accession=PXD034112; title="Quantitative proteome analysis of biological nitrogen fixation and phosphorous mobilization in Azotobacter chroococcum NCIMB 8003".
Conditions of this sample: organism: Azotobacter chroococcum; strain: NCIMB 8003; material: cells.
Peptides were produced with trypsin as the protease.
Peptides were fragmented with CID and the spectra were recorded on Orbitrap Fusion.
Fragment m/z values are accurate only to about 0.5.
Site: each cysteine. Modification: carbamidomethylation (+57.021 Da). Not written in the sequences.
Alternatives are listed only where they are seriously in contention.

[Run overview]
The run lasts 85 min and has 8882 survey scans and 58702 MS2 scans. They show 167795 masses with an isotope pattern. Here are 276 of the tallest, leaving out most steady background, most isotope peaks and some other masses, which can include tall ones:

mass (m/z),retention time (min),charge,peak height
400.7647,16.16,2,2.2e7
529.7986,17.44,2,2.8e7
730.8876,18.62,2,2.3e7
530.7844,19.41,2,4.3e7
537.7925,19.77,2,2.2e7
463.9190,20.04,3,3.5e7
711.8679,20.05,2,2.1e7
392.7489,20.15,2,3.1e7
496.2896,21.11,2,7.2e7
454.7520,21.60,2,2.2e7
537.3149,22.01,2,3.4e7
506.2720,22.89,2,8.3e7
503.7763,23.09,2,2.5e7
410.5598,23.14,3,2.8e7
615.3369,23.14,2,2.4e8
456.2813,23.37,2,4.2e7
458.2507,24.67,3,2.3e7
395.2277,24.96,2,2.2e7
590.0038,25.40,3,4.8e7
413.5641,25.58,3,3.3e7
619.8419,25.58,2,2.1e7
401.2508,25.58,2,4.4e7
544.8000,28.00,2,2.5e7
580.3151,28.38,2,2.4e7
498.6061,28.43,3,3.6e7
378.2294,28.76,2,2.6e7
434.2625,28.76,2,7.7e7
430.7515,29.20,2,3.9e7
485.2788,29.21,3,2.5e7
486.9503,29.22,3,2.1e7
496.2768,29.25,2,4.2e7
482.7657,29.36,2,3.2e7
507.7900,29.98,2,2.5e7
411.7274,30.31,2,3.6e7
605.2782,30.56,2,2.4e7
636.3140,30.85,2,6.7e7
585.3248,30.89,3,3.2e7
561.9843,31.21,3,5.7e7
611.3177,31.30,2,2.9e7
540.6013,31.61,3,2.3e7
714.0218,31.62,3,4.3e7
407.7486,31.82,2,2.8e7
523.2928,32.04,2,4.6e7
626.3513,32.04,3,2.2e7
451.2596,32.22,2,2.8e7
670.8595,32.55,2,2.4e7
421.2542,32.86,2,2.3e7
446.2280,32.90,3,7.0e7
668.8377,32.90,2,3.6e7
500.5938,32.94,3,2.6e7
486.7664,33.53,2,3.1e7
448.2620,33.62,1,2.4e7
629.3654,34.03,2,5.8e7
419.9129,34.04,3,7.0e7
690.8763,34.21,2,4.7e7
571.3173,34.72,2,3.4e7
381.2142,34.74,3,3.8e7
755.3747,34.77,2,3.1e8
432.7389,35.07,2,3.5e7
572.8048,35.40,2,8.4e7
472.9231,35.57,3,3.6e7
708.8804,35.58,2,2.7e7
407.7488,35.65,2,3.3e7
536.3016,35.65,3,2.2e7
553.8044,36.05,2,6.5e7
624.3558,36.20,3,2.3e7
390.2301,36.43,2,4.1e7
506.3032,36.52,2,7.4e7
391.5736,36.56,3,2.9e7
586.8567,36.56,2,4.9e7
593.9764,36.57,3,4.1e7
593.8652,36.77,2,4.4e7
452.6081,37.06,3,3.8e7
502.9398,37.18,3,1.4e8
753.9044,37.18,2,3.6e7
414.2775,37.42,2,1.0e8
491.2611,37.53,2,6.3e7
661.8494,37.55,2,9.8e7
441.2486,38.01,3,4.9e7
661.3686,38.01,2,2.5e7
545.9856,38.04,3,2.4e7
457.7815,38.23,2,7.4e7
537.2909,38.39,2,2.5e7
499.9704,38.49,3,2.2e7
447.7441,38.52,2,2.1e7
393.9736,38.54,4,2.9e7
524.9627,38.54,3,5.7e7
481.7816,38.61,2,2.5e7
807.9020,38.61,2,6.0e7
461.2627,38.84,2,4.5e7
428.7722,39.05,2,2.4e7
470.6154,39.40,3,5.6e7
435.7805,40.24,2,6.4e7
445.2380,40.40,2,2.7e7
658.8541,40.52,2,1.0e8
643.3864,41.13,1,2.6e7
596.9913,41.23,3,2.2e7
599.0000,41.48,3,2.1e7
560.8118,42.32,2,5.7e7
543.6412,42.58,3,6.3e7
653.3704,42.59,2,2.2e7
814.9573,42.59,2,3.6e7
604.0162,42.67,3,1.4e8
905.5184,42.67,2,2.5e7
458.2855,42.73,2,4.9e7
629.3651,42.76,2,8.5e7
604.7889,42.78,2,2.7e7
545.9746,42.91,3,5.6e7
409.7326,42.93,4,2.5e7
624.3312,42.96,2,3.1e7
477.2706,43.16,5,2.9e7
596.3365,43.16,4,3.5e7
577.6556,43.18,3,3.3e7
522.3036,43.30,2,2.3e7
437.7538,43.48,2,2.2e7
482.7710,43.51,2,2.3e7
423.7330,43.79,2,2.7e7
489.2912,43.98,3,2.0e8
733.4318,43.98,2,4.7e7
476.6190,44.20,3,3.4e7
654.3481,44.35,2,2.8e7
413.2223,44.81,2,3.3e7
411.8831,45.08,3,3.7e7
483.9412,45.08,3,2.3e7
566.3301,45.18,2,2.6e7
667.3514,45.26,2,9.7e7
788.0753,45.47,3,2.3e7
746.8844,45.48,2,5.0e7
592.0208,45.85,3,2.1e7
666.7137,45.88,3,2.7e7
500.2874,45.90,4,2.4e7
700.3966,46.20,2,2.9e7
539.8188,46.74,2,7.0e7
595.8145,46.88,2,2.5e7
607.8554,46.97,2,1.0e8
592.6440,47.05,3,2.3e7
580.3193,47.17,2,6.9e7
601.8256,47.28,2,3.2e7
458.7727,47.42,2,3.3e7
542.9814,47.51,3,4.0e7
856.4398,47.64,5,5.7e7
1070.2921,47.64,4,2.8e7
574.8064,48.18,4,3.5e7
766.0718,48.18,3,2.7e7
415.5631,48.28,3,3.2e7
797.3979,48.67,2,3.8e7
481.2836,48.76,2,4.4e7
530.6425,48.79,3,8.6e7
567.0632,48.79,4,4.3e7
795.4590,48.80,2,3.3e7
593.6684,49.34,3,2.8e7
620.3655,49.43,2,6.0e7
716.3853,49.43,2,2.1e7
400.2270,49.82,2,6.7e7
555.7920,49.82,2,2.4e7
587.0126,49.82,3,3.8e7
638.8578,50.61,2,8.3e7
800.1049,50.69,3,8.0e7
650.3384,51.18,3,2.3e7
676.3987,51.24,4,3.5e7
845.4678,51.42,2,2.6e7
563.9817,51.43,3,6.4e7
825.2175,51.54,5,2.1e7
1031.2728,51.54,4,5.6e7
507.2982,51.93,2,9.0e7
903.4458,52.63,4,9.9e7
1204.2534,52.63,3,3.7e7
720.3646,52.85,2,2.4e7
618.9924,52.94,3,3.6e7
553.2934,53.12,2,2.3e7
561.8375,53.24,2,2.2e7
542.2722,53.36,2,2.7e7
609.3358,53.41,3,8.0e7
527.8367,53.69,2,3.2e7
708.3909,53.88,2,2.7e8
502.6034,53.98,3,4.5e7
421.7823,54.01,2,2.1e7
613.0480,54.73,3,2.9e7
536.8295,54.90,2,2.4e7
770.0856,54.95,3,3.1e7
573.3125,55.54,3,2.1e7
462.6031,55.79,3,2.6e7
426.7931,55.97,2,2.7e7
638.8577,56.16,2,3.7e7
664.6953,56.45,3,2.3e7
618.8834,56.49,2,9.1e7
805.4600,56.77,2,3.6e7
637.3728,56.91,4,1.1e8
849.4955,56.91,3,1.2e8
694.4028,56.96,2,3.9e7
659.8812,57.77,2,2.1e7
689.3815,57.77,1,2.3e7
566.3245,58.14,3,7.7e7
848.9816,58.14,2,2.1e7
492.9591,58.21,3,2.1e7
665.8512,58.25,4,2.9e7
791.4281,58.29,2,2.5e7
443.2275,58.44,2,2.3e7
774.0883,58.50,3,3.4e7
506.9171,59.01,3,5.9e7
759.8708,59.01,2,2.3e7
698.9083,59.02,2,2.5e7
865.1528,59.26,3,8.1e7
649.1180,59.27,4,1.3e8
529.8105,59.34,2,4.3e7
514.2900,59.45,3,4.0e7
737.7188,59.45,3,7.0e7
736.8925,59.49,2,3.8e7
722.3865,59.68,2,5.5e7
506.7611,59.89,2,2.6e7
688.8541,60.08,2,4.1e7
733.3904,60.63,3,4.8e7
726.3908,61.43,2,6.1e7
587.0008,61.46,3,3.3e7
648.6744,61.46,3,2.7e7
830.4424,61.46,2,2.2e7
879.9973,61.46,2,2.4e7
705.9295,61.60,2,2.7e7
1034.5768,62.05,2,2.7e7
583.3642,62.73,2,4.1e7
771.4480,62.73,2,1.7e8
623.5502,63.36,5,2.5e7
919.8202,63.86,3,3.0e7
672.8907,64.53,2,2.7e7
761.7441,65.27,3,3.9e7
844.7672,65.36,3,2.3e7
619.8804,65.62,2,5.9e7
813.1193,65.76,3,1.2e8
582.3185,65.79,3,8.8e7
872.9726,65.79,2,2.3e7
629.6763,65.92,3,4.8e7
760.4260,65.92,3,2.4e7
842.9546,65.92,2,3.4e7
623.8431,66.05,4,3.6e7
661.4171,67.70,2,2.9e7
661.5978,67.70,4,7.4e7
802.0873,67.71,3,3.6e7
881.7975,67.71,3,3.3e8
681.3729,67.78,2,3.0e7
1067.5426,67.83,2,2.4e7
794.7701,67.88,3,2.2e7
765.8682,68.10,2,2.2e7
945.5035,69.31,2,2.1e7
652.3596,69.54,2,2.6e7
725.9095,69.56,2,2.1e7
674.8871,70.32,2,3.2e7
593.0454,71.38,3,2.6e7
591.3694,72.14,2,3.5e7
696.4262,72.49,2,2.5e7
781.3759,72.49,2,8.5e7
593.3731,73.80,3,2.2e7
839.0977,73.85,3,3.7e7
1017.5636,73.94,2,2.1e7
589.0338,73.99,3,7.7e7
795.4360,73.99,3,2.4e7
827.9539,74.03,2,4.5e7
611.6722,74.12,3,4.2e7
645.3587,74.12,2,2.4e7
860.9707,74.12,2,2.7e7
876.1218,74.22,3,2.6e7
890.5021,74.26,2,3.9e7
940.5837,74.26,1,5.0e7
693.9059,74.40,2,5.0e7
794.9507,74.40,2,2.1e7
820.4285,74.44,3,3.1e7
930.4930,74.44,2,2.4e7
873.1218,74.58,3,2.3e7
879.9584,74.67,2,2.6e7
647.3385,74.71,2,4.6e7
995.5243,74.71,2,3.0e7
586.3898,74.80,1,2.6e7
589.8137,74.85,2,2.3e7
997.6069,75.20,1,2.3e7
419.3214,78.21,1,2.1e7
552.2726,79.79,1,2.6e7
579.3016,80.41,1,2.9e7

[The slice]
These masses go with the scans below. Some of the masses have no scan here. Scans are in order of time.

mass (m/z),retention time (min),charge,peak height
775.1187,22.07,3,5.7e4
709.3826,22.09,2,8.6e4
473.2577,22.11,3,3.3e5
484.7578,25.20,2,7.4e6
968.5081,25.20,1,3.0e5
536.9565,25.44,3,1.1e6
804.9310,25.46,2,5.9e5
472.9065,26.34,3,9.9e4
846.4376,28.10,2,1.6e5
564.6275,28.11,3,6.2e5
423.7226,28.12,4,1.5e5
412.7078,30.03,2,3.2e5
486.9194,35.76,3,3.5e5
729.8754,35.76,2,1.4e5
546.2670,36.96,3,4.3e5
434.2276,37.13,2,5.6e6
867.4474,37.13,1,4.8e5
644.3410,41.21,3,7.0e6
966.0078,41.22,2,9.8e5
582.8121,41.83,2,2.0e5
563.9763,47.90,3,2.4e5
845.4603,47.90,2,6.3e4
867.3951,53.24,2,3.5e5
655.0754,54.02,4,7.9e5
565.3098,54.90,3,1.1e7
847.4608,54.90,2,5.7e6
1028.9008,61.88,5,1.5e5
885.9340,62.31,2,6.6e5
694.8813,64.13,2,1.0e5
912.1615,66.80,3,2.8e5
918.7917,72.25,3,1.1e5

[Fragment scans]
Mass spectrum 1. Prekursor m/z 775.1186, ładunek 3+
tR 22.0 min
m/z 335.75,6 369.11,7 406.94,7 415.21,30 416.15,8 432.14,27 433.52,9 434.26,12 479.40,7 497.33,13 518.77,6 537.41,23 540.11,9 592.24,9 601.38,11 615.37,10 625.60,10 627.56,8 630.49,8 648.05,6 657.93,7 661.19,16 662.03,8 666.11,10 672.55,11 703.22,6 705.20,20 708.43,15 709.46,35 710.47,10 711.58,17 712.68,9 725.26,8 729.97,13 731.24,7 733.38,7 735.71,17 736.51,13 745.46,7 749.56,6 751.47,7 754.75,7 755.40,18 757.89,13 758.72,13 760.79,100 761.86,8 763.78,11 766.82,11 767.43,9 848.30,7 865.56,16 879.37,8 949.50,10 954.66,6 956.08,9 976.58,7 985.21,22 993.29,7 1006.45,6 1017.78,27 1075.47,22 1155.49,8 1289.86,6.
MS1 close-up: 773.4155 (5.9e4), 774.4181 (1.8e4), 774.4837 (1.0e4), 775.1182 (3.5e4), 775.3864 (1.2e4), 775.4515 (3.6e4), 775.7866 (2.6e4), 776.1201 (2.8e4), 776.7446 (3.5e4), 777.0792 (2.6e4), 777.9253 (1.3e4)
Putative IDs:
- TPRPAAAAEQPAKPAAPRKPAAR	more likely than not, 80%
Identified fragments:
b(9)²⁺	433.52
b(4)-H2O or y(8)²⁺	434.26
b(10)²⁺	497.33
y(18)³⁺	601.38
y(13)²⁺	666.11
a(8)	708.43
y(21)³⁺	709.46
y(17)²⁺ or b(9)	865.56
y(20)²⁺	985.21
b(22)²⁺	1075.47
b(13)	1289.86

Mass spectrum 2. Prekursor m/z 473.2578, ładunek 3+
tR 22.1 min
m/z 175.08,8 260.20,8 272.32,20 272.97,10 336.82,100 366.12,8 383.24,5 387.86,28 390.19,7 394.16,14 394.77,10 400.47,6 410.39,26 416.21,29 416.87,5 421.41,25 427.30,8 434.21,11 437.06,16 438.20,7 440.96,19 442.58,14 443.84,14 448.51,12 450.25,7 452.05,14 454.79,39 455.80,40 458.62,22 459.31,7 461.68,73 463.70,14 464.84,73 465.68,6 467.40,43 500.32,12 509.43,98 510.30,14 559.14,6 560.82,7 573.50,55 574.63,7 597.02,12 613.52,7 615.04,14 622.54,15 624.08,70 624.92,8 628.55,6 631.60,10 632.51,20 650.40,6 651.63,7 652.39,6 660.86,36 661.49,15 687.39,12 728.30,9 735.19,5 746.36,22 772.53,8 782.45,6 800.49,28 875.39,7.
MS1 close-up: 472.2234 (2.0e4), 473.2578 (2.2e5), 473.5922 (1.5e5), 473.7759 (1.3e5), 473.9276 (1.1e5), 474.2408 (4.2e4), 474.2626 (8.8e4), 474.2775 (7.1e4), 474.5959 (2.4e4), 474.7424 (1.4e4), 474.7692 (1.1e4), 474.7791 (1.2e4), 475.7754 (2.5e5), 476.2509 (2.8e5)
Putative IDs:
- GNTKTEDEVLRR	almost certain, 99%
Identified fragments:
y(1)	175.08
y(4)²⁺	272.32
y(5)²⁺	336.82
b(4)-H2O	383.24
y(6)²⁺	394.16
y(3)-NH3	427.30
y(7)²⁺	458.62
prec-H2O³⁺	467.40
y(8)²⁺	509.43
y(9)²⁺	573.50
b(11)²⁺	622.54
y(10)²⁺	624.08
b(7)-H2O	728.30
b(7)	746.36
b(8)	875.39

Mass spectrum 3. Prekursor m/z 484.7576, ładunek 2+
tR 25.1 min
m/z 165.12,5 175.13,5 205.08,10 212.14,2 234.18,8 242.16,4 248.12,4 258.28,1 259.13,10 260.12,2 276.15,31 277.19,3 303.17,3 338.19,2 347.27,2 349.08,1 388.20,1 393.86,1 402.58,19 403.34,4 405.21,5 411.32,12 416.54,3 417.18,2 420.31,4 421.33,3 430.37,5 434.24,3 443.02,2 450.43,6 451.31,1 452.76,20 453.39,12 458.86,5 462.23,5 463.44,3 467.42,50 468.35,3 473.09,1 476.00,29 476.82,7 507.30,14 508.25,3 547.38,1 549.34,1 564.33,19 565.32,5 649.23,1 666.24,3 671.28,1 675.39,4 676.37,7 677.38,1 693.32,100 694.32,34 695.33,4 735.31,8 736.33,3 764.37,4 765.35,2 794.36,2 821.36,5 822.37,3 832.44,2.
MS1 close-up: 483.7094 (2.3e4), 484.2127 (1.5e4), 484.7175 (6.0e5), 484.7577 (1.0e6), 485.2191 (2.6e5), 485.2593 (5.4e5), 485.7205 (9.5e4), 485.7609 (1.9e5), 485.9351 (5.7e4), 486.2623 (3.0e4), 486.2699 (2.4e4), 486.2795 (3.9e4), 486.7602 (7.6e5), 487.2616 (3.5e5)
Putative IDs:
- FQENFKR	almost certain, 99%
Identified fragments:
y(1)	175.13
a(2)	248.12
b(2)-NH3	259.13
b(2)	276.15
y(2)	303.17
y(5)²⁺	347.27
b(3)	405.21
y(6)²⁺	411.32
y(3)	450.43
y(3) M+1	451.31
prec-H2O²⁺	476.00
y(4)	564.33
y(4) M+1	565.32
b(5)	666.24
y(5)-H2O	675.39
y(5)-NH3	676.37
y(5)-NH3 M+1	677.38
y(5)	693.32
y(5) M+1	694.32
b(6)	794.36
y(6)	821.36
y(6) M+1	822.37

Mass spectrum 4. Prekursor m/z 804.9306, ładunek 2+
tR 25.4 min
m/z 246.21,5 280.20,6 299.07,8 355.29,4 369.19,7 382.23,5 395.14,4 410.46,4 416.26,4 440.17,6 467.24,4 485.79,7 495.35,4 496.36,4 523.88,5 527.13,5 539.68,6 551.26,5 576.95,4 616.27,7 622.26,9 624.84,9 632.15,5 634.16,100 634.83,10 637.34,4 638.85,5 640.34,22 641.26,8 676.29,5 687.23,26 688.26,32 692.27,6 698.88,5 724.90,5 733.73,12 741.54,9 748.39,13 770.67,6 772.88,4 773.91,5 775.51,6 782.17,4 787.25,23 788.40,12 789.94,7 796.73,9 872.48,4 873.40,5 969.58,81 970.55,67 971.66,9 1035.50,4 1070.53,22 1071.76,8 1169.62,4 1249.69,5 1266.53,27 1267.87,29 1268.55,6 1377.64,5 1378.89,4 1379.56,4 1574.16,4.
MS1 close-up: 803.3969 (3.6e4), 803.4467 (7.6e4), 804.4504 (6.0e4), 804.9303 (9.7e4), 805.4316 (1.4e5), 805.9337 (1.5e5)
Putative IDs:
- AAAEPVTPGKPAGTEGR	almost certain, 99%
Identified fragments:
b(5)	440.17
b(7)-H2O	622.26
b(14)²⁺ or y(13)-H2O²⁺	624.84
y(13)²⁺	634.16
b(7)	640.34
b(7) M+1	641.26
y(7)	687.23
y(15)²⁺	733.73
prec-NH3²⁺	796.73
y(9)	872.48
y(10)	969.58
y(11)	1070.53
y(12)	1169.62
y(13)-NH3	1249.69
y(13)	1266.53

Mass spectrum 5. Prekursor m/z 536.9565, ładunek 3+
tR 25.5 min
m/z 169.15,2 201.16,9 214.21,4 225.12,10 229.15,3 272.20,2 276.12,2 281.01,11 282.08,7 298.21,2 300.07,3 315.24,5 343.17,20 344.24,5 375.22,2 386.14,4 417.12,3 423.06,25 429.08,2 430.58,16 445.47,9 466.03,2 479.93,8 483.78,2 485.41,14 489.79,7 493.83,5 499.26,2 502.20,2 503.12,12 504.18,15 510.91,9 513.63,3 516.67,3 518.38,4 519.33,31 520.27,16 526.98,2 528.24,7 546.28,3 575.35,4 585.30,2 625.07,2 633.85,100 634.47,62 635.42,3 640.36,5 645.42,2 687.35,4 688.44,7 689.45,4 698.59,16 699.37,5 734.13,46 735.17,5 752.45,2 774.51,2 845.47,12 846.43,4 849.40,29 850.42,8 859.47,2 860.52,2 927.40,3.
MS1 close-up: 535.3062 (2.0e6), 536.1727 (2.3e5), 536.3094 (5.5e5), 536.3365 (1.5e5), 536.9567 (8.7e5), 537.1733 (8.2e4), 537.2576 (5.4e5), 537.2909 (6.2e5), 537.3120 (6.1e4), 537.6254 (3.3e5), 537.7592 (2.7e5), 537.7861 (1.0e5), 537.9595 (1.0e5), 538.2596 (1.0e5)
The same neutral mass as scan 4, at another charge and at about the same time. The peaks in common include scan 4's b(7), y(7), y(13)²⁺ and y(15)²⁺.
Putative IDs:
- AAAEPVTPGKPAGTEGR	almost certain, 99%
Identified fragments:
b(4)	343.17
y(13)³⁺	423.06
y(10)²⁺	485.41
y(5)	519.33
y(13)²⁺	633.85
b(7)	640.36
y(7)	687.35
y(14)²⁺	698.59
y(15)²⁺	734.13

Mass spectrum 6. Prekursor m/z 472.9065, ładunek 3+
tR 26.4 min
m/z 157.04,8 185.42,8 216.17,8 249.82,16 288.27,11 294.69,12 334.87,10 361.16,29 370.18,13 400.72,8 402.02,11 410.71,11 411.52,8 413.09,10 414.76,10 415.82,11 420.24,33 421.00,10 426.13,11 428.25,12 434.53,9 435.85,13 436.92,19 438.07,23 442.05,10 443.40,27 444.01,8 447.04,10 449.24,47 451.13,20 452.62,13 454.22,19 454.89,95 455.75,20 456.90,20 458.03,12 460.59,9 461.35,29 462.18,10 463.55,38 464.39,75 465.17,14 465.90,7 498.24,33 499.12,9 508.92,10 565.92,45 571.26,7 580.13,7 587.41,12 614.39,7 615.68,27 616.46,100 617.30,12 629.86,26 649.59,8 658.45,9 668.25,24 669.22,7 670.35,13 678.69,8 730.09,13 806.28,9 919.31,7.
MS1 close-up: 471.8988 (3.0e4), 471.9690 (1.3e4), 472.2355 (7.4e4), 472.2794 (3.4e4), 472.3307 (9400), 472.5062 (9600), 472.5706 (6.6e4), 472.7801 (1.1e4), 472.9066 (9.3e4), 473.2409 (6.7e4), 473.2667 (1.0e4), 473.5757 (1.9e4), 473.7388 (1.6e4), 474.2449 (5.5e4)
Putative IDs:
- ASKDEFAGLHGER	almost certain, 99%
Identified fragments:
y(4)²⁺	249.82
y(6)²⁺	334.87
y(3)	361.16
y(7)²⁺	370.18
b(4)	402.02
y(11)³⁺	420.24
y(8)²⁺	444.01
y(12)³⁺	449.24
b(9)²⁺	460.59
y(4)	498.24
y(4) M+1	499.12
y(10)²⁺	565.92
y(11)²⁺	629.86
y(6)	668.25
y(6) M+1	669.22
b(8)	806.28
b(9)	919.31

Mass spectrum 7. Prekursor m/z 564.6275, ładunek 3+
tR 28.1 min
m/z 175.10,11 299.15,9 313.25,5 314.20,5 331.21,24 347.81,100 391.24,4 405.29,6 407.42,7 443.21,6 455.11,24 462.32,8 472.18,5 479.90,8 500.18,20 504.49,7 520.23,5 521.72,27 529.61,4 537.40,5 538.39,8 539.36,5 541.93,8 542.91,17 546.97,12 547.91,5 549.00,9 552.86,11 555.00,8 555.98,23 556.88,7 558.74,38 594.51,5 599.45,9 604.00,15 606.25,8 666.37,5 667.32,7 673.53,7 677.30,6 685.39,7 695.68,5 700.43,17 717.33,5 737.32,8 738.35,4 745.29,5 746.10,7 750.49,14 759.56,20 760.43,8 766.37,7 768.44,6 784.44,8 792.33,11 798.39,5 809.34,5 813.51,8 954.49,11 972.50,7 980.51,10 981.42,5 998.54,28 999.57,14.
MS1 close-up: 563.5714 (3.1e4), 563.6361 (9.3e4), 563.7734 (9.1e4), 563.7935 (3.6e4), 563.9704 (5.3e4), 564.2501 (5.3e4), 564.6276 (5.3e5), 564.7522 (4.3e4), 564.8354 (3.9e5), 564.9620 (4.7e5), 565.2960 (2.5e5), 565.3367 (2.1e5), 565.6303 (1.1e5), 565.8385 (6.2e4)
Putative IDs:
- EAERAQVVDAYRER	almost certain, 98%
Identified fragments:
y(1)	175.10
y(5)²⁺	347.81
y(3)-NH3	443.21
y(7)²⁺ or y(11)³⁺	455.11
b(9)²⁺	500.18
y(8)²⁺	504.49
y(13)³⁺	521.72
prec-H2O³⁺	558.74
y(10)²⁺	604.00
y(4)-NH3	606.25
b(6)-H2O	667.32
y(5)-NH3	677.30
b(6)	685.39
b(13)-H2O²⁺	750.49
b(13)²⁺	759.56
b(7)-H2O	766.37
b(7)	784.44
y(6)-NH3	792.33
y(6)	809.34
b(9)-H2O	980.51
b(9)-H2O M+1	981.42
b(9)	998.54
b(9) M+1	999.57

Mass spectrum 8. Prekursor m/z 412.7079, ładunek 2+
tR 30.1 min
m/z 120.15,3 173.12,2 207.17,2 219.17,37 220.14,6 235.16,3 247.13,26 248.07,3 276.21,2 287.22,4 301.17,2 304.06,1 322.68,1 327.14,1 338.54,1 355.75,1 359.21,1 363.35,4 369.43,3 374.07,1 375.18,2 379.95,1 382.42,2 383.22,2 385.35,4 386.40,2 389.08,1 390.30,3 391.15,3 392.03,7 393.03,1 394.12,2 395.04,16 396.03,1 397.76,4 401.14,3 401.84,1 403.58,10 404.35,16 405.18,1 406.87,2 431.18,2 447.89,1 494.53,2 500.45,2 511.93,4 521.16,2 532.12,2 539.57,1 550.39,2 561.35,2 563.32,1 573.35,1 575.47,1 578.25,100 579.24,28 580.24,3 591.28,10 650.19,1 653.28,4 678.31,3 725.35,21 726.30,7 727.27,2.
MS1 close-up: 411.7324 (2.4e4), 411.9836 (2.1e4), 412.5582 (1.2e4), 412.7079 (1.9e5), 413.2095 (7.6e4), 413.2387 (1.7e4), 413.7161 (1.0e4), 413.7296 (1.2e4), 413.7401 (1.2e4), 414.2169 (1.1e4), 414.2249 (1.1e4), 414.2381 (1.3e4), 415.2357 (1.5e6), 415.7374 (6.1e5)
Putative IDs:
- VFGNMEK	almost certain, 99%
Identified fragments:
F immonium	120.15
a(2)	219.17
b(2)	247.13
y(6)²⁺	363.35
b(4)-NH3	401.14
prec-H2O²⁺	403.58
y(5)	578.25
y(5) M+1	579.24
b(6)	678.31
y(6)	725.35
y(6) M+1	726.30

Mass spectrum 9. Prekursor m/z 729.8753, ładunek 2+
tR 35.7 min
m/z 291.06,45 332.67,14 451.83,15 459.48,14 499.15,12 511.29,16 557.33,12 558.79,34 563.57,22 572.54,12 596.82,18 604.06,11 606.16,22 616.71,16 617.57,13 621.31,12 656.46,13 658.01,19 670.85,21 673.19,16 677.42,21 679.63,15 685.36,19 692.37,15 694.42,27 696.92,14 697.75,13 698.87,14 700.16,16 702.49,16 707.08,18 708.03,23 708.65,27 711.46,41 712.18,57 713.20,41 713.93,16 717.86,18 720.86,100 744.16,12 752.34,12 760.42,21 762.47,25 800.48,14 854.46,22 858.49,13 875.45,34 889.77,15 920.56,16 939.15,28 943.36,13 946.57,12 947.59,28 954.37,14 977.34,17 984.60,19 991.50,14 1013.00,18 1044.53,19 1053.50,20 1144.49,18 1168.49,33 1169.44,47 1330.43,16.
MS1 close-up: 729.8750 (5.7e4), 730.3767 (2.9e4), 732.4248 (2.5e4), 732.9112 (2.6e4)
Putative IDs:
- FTTYAIRAEDGSK	almost certain, 99%
Identified fragments:
y(3)	291.06
y(6)	606.16
y(12)²⁺	656.46
prec-H2O²⁺	720.86
y(7)	762.47
y(8)	875.45
y(9)	946.57
b(9)	1053.50
b(10)	1168.49

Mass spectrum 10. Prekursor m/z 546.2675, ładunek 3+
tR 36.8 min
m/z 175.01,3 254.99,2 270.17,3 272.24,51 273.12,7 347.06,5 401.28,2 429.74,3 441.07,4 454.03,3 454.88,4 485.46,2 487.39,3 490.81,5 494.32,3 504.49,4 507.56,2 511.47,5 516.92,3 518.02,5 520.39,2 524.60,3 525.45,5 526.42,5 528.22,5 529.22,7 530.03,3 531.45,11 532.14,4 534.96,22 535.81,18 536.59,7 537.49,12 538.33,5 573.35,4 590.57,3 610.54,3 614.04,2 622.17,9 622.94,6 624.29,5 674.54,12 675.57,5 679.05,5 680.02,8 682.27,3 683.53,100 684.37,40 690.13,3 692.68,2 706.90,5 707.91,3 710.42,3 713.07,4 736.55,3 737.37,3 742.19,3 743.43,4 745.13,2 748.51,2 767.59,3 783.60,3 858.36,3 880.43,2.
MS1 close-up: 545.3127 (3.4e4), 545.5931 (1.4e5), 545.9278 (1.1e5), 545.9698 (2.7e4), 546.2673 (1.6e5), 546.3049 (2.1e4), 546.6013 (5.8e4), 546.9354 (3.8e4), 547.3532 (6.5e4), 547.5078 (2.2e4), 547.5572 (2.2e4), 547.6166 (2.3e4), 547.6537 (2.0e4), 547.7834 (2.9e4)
Putative IDs:
- CGATYEPTELKDPR	more likely than not, 80%
Identified fragments:
y(2)	272.24
b(12)-H2O²⁺ or y(11)²⁺	674.54
b(6)	682.27
b(12)²⁺	683.53
b(8)	880.43

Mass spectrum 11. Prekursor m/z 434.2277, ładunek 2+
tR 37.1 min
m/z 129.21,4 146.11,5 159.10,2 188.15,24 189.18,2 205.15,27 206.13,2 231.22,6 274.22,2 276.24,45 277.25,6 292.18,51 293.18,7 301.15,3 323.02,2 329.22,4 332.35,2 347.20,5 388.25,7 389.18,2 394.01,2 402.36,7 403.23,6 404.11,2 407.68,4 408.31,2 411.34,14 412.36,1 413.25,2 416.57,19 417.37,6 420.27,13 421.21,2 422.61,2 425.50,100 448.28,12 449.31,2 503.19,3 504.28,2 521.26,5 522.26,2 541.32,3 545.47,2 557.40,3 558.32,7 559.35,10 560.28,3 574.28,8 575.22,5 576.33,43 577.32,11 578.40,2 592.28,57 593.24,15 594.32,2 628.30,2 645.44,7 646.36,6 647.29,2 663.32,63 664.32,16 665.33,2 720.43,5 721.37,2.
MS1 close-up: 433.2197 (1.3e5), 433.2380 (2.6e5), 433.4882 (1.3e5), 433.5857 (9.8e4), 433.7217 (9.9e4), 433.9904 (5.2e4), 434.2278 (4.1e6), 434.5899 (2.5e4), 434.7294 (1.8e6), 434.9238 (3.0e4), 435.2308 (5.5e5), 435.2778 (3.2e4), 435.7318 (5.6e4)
Putative IDs:
- FKATQSW	almost certain, 99%
Identified fragments:
W immonium	159.10
y(1)-NH3	188.15
y(1)	205.15
y(2)-H2O	274.22
b(2)	276.24
y(2)	292.18
b(3)-H2O	329.22
b(3)	347.20
y(3)	420.27
y(3) M+1	421.21
prec-H2O²⁺	425.50
b(4)	448.28
b(4) M+1	449.31
y(4)-H2O	503.19
y(4)	521.26
y(4) M+1	522.26
b(5)-H2O	558.32
b(5)-NH3	559.35
b(5)-NH3 M+1	560.28
y(5)-H2O	574.28
b(5)	576.33
b(5) M+1	577.32
y(5)	592.28
y(5) M+1	593.24
b(6)-H2O	645.44
b(6)	663.32
b(6) M+1	664.32
y(6)	720.43
y(6) M+1	721.37

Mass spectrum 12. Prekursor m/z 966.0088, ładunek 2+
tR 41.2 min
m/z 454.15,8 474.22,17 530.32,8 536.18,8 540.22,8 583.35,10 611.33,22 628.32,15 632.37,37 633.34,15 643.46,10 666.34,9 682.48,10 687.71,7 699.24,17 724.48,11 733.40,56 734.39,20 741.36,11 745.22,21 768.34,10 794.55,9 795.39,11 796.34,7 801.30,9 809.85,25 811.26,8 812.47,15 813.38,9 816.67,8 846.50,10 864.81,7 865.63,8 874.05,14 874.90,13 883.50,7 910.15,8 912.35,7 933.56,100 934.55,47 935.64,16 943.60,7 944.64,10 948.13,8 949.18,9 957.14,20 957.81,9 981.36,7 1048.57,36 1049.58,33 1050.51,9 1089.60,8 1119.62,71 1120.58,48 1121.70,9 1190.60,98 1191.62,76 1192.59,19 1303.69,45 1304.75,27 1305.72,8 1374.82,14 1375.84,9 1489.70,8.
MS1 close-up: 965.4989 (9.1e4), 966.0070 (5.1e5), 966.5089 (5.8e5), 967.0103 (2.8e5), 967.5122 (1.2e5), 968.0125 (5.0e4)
Putative IDs:
- IAEENAIAADSITGTGKGGR	about even, 50%
- IAEENALAADSITGTGKGGR	about even, 50%
Identified fragments under the best match:
y(5)	474.22
b(5)-NH3	540.22
b(6)-NH3	611.33
b(6)	628.32
y(7)	632.37
y(7) M+1	633.34
b(7)-NH3	724.48
y(8)	733.40
y(8) M+1	734.39
b(7)	741.36
b(8)-NH3	795.39
b(8)-NH3 M+1	796.34
b(8)	812.47
b(8) M+1	813.38
y(9)	846.50
y(18)²⁺	874.05
b(9)	883.50
y(10)	933.56
y(10) M+1	934.55
prec-H2O²⁺	957.14
b(10)-NH3	981.36
y(11)	1048.57
y(12)	1119.62
y(12) M+1	1120.58
y(13)	1190.60
y(13) M+1	1191.62
y(14)	1303.69
y(14) M+1	1304.75
y(15)	1374.82
y(15) M+1	1375.84

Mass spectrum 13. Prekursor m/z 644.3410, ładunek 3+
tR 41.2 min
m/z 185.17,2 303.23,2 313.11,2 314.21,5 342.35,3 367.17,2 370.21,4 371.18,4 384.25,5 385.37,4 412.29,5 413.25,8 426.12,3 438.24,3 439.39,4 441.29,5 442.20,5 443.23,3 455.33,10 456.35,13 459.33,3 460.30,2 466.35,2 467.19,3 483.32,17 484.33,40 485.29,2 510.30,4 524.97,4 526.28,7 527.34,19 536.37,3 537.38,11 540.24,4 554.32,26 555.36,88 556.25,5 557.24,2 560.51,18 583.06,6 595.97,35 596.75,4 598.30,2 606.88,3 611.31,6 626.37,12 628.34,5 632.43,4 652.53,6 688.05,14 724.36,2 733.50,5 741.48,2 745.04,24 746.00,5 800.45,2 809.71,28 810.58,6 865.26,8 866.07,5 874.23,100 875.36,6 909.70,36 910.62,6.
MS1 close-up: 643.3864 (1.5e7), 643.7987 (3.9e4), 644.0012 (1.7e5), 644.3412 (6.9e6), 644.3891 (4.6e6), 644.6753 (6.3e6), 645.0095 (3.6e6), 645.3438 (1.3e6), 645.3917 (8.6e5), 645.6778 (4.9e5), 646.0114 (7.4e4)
Putative IDs:
- IAEENAIAADSITGTGKGGR	about even, 50%
- IAEENALAADSITGTGKGGR	about even, 50%
Identified fragments under the best match:
b(2)	185.17
b(3)	314.21
y(5)-H2O	456.35
y(12)²⁺	560.51
y(13)²⁺	595.97
b(6)-NH3	611.31
b(6)	628.34
y(7)	632.43
y(14)²⁺	652.53
y(15)²⁺	688.05
b(7)-NH3	724.36
y(8)	733.50
b(7)	741.48
y(16)²⁺	745.04
y(17)²⁺	809.71
y(18)²⁺	874.23
y(19)²⁺	909.70

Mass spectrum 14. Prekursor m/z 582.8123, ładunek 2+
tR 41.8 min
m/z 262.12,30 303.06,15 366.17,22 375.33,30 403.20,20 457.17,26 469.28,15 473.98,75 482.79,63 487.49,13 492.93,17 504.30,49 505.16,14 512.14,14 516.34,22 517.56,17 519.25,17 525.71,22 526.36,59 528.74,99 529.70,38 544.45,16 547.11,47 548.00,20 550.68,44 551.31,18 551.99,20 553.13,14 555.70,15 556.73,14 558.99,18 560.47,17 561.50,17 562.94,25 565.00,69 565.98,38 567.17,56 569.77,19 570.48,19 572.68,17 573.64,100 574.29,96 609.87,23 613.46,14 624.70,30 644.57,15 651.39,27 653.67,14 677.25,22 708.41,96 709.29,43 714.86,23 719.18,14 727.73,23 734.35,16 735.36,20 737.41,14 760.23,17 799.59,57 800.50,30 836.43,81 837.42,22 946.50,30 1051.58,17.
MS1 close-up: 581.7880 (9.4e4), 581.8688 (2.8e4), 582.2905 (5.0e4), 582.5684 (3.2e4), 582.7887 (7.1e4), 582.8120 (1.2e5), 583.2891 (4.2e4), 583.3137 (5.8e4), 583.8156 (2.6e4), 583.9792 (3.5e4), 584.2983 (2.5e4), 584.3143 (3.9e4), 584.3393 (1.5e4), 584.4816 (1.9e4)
Putative IDs:
- ISQQGFEISR	almost certain, 99%
Identified fragments:
y(2)	262.12
y(3)	375.33
b(4)	457.17
y(8)²⁺	482.79
y(4)	504.30
y(4) M+1	505.16
y(9)²⁺	526.36
prec-H2O²⁺	573.64
y(5)	651.39
y(6)	708.41
y(6) M+1	709.29
y(7)	836.43
y(7) M+1	837.42
y(8)-H2O	946.50
y(9)	1051.58

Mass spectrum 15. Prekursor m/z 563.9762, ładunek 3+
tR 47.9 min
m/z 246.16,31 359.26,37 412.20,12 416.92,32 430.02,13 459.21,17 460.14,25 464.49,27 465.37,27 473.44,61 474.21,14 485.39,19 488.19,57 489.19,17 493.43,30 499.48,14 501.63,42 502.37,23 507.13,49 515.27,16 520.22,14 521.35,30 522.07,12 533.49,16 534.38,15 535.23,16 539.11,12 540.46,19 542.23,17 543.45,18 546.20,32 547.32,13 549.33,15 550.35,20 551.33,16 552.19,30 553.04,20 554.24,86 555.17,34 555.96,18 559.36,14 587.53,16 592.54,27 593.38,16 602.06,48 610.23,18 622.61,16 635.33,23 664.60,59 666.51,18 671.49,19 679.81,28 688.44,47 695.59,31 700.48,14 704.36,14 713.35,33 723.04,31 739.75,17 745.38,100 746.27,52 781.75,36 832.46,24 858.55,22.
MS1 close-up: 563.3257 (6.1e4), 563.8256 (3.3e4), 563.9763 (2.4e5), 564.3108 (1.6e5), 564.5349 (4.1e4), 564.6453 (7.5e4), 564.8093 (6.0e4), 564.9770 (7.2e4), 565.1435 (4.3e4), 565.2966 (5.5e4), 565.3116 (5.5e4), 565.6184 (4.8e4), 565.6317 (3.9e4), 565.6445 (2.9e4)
Putative IDs:
- GAYNKVAQLGEAELAR	almost certain, 99%
Identified fragments:
y(2)	246.16
y(3)	359.26
b(8)²⁺	416.92
y(8)²⁺	430.02
b(9)²⁺	473.44
y(4)	488.19
y(4) M+1	489.19
b(10)²⁺	501.63
y(5)	559.36
b(12)²⁺	602.06
b(13)²⁺	666.51
y(6)	688.44
b(7)	704.36
b(14)²⁺	723.04
y(7)	745.38
y(7) M+1	746.27
y(14)²⁺	781.75
b(8)	832.46
y(8)	858.55

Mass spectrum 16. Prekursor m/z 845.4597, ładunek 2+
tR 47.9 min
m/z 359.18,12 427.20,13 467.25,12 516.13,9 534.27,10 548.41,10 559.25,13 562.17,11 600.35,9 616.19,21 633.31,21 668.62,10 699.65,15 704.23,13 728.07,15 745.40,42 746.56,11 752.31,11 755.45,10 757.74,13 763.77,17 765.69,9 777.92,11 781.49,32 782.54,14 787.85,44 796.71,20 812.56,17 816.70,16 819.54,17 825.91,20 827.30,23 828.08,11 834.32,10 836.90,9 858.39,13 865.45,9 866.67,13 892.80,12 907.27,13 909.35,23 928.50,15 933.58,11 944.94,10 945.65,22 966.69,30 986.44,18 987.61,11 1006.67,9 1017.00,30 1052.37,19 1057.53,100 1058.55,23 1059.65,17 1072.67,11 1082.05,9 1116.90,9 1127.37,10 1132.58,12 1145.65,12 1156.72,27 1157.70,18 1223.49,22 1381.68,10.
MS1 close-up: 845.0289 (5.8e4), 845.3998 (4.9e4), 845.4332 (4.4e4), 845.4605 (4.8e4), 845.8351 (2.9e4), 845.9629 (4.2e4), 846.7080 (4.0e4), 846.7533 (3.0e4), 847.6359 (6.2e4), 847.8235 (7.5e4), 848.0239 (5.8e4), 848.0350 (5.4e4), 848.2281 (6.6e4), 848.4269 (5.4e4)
Same neutral mass as scan 15, in a different charge state and at about the same time. Recurring here: that scan's b(7), y(3), y(5), y(7), y(8) and y(14)²⁺.
Putative IDs:
- GAYNKVAQLGEAELAR	almost certain, 99%
Identified fragments:
y(3)	359.18
b(5)-H2O	516.13
b(5)	534.27
y(5)	559.25
b(6)-NH3	616.19
b(6)	633.31
b(7)	704.23
y(7)	745.40
y(7) M+1	746.56
y(14)²⁺	781.49
y(8)	858.39
b(9)-NH3	928.50
b(9)	945.65
y(9)	986.44
y(9) M+1	987.61
y(10)	1057.53
y(10) M+1	1058.55
y(11)	1156.72
y(11) M+1	1157.70

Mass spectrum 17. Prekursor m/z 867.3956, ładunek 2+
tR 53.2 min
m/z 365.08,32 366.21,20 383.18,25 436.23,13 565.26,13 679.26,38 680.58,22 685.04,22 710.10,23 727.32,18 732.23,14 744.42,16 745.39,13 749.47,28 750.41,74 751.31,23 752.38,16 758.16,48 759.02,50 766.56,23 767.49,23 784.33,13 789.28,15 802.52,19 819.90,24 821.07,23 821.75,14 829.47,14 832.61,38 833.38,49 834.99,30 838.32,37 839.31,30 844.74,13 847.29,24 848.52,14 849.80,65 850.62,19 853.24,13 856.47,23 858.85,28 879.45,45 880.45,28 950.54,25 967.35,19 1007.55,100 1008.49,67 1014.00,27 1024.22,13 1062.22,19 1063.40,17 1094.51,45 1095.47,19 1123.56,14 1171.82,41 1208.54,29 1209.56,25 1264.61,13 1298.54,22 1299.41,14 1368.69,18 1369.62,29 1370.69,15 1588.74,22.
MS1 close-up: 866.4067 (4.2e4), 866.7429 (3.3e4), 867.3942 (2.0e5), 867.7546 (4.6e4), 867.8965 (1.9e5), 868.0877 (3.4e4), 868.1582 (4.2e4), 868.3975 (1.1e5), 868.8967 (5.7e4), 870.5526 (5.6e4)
Putative IDs:
- AFFCNSGAEANEAAFK	almost certain, 99%
Identified fragments:
y(3)	365.08
b(3)	366.21
y(4)	436.23
y(5)	565.26
y(6)	679.26
y(13)²⁺	685.04
b(6)	727.32
y(7)	750.41
y(7) M+1	751.31
y(14)²⁺	758.16
b(7)	784.33
b(8)-NH3	838.32
y(8)	879.45
y(8) M+1	880.45
y(9)	950.54
b(9)-NH3	967.35
y(10)	1007.55
y(10) M+1	1008.49
y(11)	1094.51
y(11) M+1	1095.47
y(12)	1208.54
y(12) M+1	1209.56
b(12)	1298.54
b(12) M+1	1299.41
y(13)	1368.69
b(13)	1369.62
b(13) M+1	1370.69

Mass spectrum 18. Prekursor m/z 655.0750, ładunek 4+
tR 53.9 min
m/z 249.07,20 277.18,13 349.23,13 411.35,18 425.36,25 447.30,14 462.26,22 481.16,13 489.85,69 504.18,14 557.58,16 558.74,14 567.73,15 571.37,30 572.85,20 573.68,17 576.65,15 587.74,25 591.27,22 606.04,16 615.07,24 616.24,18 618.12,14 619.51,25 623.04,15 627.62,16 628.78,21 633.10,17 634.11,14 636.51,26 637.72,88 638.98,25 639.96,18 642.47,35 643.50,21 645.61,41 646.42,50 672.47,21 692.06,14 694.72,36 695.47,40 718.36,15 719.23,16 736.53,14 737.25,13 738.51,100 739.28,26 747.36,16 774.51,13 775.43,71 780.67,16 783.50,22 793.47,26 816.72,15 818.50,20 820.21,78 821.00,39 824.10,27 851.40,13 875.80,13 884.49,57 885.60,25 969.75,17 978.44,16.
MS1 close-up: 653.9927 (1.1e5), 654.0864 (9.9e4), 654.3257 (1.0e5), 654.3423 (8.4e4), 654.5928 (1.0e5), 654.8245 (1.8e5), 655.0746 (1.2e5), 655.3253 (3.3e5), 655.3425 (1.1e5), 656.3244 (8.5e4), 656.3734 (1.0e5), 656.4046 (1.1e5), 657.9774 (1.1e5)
Putative IDs:
- FEQHHGIEYSDEALRAAAELSSR via the M+1 peak	almost certain, 99%
Identified fragments:
a(2)	249.07
b(2)	277.18
y(3)	349.23
b(7)²⁺ or y(12)³⁺	425.36
y(4)	462.26
b(8)²⁺	489.85
b(9)²⁺	571.37
y(11)²⁺	572.85
y(5)	591.27
b(10)²⁺	615.07
y(12)²⁺	637.72
b(11)²⁺	672.47
y(13)²⁺	694.72
b(6)-H2O	718.36
b(6)-NH3 or b(19)³⁺	719.23
y(14)²⁺	738.51
y(15)²⁺	820.21
y(16)²⁺	884.49
y(18)²⁺	969.75
b(8)	978.44

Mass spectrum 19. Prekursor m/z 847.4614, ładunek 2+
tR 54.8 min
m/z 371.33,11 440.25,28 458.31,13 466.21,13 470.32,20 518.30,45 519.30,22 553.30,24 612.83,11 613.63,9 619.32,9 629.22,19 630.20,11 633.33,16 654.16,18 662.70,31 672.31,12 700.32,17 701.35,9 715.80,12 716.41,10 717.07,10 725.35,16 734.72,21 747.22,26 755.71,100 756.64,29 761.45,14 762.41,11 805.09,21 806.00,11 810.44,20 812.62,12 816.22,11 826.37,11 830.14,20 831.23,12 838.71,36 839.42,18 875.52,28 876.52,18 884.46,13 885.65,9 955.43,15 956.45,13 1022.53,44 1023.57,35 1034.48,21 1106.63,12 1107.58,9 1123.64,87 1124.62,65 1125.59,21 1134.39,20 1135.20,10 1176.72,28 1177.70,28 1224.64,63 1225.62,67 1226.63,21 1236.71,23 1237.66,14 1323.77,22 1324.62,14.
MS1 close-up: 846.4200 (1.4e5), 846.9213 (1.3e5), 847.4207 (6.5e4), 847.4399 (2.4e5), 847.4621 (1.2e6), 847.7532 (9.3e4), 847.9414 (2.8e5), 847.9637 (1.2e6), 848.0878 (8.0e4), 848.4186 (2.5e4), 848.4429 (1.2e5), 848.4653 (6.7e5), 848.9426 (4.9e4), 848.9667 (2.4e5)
Putative IDs:
- AIWSITFNKDGNTVK	almost certain, 99%
Identified fragments:
b(3)	371.33
b(4)-H2O	440.25
b(4)	458.31
y(5)	518.30
b(5)-H2O or y(10)-H2O²⁺	553.30
y(6)	633.33
y(12)²⁺	662.70
b(6)	672.31
y(13)²⁺	755.71
y(7)	761.45
prec-H2O²⁺	838.71
y(8)	875.52
y(8) M+1	876.52
y(9)	1022.53
y(9) M+1	1023.57
y(10)-NH3	1106.63
y(10)-NH3 M+1	1107.58
y(10)	1123.64
y(10) M+1	1124.62
b(10)	1176.72
y(11)	1236.71
y(11) M+1	1237.66
y(12)	1323.77
y(12) M+1	1324.62

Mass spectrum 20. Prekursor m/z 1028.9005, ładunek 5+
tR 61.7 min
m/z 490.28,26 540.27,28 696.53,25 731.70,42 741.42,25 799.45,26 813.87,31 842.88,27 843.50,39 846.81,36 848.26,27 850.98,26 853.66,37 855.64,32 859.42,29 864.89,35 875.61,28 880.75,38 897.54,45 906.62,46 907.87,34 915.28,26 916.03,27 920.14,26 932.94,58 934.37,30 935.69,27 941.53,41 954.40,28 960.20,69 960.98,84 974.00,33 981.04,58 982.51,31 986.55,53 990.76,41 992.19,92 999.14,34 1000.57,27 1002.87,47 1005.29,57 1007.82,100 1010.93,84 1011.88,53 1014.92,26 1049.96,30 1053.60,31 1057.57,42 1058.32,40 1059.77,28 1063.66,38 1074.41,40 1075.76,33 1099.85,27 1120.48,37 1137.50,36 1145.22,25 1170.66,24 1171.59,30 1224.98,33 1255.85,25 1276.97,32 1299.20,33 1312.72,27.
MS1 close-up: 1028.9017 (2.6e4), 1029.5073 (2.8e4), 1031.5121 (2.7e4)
Putative IDs: none found

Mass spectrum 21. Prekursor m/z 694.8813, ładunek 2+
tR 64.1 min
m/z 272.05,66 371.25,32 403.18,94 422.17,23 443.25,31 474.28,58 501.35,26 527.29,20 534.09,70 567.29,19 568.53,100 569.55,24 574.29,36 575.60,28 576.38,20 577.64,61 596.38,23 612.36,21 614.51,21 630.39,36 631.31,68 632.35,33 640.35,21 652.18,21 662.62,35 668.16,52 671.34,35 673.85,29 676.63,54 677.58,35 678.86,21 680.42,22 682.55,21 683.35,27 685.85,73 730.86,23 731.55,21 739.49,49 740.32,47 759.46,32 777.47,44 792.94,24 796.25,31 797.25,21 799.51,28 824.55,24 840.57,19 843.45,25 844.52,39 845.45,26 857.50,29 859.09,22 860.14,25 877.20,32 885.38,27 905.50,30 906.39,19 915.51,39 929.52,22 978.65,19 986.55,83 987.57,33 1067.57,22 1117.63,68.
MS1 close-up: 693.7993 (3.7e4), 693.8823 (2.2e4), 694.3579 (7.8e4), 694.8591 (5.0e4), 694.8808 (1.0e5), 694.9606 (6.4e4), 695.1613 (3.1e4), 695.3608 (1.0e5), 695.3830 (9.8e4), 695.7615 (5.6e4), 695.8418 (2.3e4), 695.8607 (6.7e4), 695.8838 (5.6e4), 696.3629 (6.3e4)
Putative IDs:
- AVEALQFGVAMPR	almost certain, 99%
Identified fragments:
a(3) or y(2)	272.05
b(4)	371.25
y(3)	403.18
y(4)	474.28
b(6)	612.36
y(6)	630.39
prec-H2O²⁺	685.85
b(7)	759.46
y(7)	777.47
b(8)-NH3	799.51
y(8)	905.50
y(8) M+1	906.39
b(9)	915.51
b(10)	986.55
b(10) M+1	987.57
b(11)	1117.63

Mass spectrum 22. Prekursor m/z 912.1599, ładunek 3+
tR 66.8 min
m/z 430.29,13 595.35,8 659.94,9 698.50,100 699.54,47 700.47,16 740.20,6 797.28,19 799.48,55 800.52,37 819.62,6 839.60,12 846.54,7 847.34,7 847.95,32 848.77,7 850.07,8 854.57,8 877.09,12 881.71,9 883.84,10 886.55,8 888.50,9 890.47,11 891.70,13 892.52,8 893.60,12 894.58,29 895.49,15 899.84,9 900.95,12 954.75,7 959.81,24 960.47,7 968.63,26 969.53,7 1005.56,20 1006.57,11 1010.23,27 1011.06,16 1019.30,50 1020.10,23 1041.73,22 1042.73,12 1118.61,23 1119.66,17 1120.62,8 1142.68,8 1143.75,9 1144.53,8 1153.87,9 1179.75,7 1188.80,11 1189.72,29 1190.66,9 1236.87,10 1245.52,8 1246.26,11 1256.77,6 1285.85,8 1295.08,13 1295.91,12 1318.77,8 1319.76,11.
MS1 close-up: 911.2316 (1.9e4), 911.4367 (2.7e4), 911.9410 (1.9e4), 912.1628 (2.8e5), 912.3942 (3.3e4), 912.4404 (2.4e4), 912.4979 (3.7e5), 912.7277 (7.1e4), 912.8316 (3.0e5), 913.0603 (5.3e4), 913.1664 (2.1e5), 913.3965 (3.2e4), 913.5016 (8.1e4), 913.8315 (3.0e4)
Putative IDs:
- AIVHPSTGEIIAECNTELTPELLVK	almost certain, 99%
Identified fragments:
b(12)²⁺	595.35
b(13)²⁺	659.94
y(6)	698.50
y(6) M+1	699.54
b(14)²⁺	740.20
y(7)	799.48
y(7) M+1	800.52
b(16)²⁺	847.34
y(8)-H2O	894.58
y(8)-H2O M+1	895.49
b(18)²⁺	968.63
b(10)	1005.56
b(10) M+1	1006.57
b(19)-H2O²⁺	1010.23
b(19)²⁺	1019.30
y(9)	1041.73
y(9) M+1	1042.73
b(11)	1118.61
b(11) M+1	1119.66
y(10)	1142.68
b(22)-H2O²⁺	1179.75
b(22)²⁺	1188.80
b(12)	1189.72
b(12) M+1	1190.66
y(11)	1256.77
b(24)-H2O²⁺	1285.85
b(13)	1318.77

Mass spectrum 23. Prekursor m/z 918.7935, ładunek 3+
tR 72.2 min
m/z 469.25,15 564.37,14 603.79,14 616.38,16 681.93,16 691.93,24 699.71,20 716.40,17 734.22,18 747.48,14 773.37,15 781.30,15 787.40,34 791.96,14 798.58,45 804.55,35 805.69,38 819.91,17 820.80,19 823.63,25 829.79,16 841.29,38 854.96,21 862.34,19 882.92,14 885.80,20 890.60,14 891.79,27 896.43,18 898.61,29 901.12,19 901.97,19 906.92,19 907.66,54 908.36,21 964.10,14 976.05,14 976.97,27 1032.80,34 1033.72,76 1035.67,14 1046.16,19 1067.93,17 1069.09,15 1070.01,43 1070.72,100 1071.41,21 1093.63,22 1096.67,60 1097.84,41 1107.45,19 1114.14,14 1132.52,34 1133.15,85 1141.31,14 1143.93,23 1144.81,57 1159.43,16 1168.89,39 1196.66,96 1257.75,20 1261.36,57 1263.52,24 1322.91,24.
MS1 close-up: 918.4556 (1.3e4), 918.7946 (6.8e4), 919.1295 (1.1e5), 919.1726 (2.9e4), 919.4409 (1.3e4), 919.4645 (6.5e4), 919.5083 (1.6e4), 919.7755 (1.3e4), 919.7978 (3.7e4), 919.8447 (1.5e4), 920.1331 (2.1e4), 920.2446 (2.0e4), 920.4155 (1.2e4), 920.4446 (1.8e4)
Putative IDs:
- YAEQAQLELIYAYYKSQETEASR	highly likely, 95%
Identified fragments:
y(13)²⁺	798.58
b(7)	804.55
y(14)²⁺	854.96
y(8)-NH3	890.60
y(8)	907.66
y(16)²⁺	976.05
y(17)²⁺	1032.80
y(9)	1035.67
y(18)²⁺ or b(18)²⁺	1096.67
y(19)²⁺	1132.52
b(11)	1322.91

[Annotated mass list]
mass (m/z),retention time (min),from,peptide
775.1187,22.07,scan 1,TPRPAAAAEQPAKPAAPRKPAAR (uncertain)
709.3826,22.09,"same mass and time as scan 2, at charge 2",GNTKTEDEVLRR
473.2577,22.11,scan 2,GNTKTEDEVLRR
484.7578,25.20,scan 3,FQENFKR
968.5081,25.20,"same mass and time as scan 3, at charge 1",FQENFKR
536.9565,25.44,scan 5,AAAEPVTPGKPAGTEGR
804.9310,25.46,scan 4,AAAEPVTPGKPAGTEGR
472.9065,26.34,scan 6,ASKDEFAGLHGER
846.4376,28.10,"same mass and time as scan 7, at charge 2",EAERAQVVDAYRER
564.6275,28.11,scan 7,EAERAQVVDAYRER
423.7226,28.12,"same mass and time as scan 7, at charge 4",EAERAQVVDAYRER
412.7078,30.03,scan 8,VFGNMEK
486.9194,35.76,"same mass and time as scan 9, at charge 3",FTTYAIRAEDGSK
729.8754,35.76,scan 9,FTTYAIRAEDGSK
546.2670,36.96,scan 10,CGATYEPTELKDPR (uncertain)
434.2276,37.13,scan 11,FKATQSW
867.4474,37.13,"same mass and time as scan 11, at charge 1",FKATQSW
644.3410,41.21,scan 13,IAEENAIAADSITGTGKGGR (I or L uncertain)
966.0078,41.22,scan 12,IAEENAIAADSITGTGKGGR (I or L uncertain)
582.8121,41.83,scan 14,ISQQGFEISR
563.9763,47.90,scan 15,GAYNKVAQLGEAELAR
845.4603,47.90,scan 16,GAYNKVAQLGEAELAR
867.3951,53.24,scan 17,AFFCNSGAEANEAAFK
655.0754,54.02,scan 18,FEQHHGIEYSDEALRAAAELSSR via the M+1 peak
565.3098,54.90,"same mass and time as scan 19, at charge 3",AIWSITFNKDGNTVK
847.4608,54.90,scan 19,AIWSITFNKDGNTVK
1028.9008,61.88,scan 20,unknown
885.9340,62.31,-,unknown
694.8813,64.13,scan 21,AVEALQFGVAMPR
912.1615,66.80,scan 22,AIVHPSTGEIIAECNTELTPELLVK
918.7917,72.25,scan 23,YAEQAQLELIYAYYKSQETEASR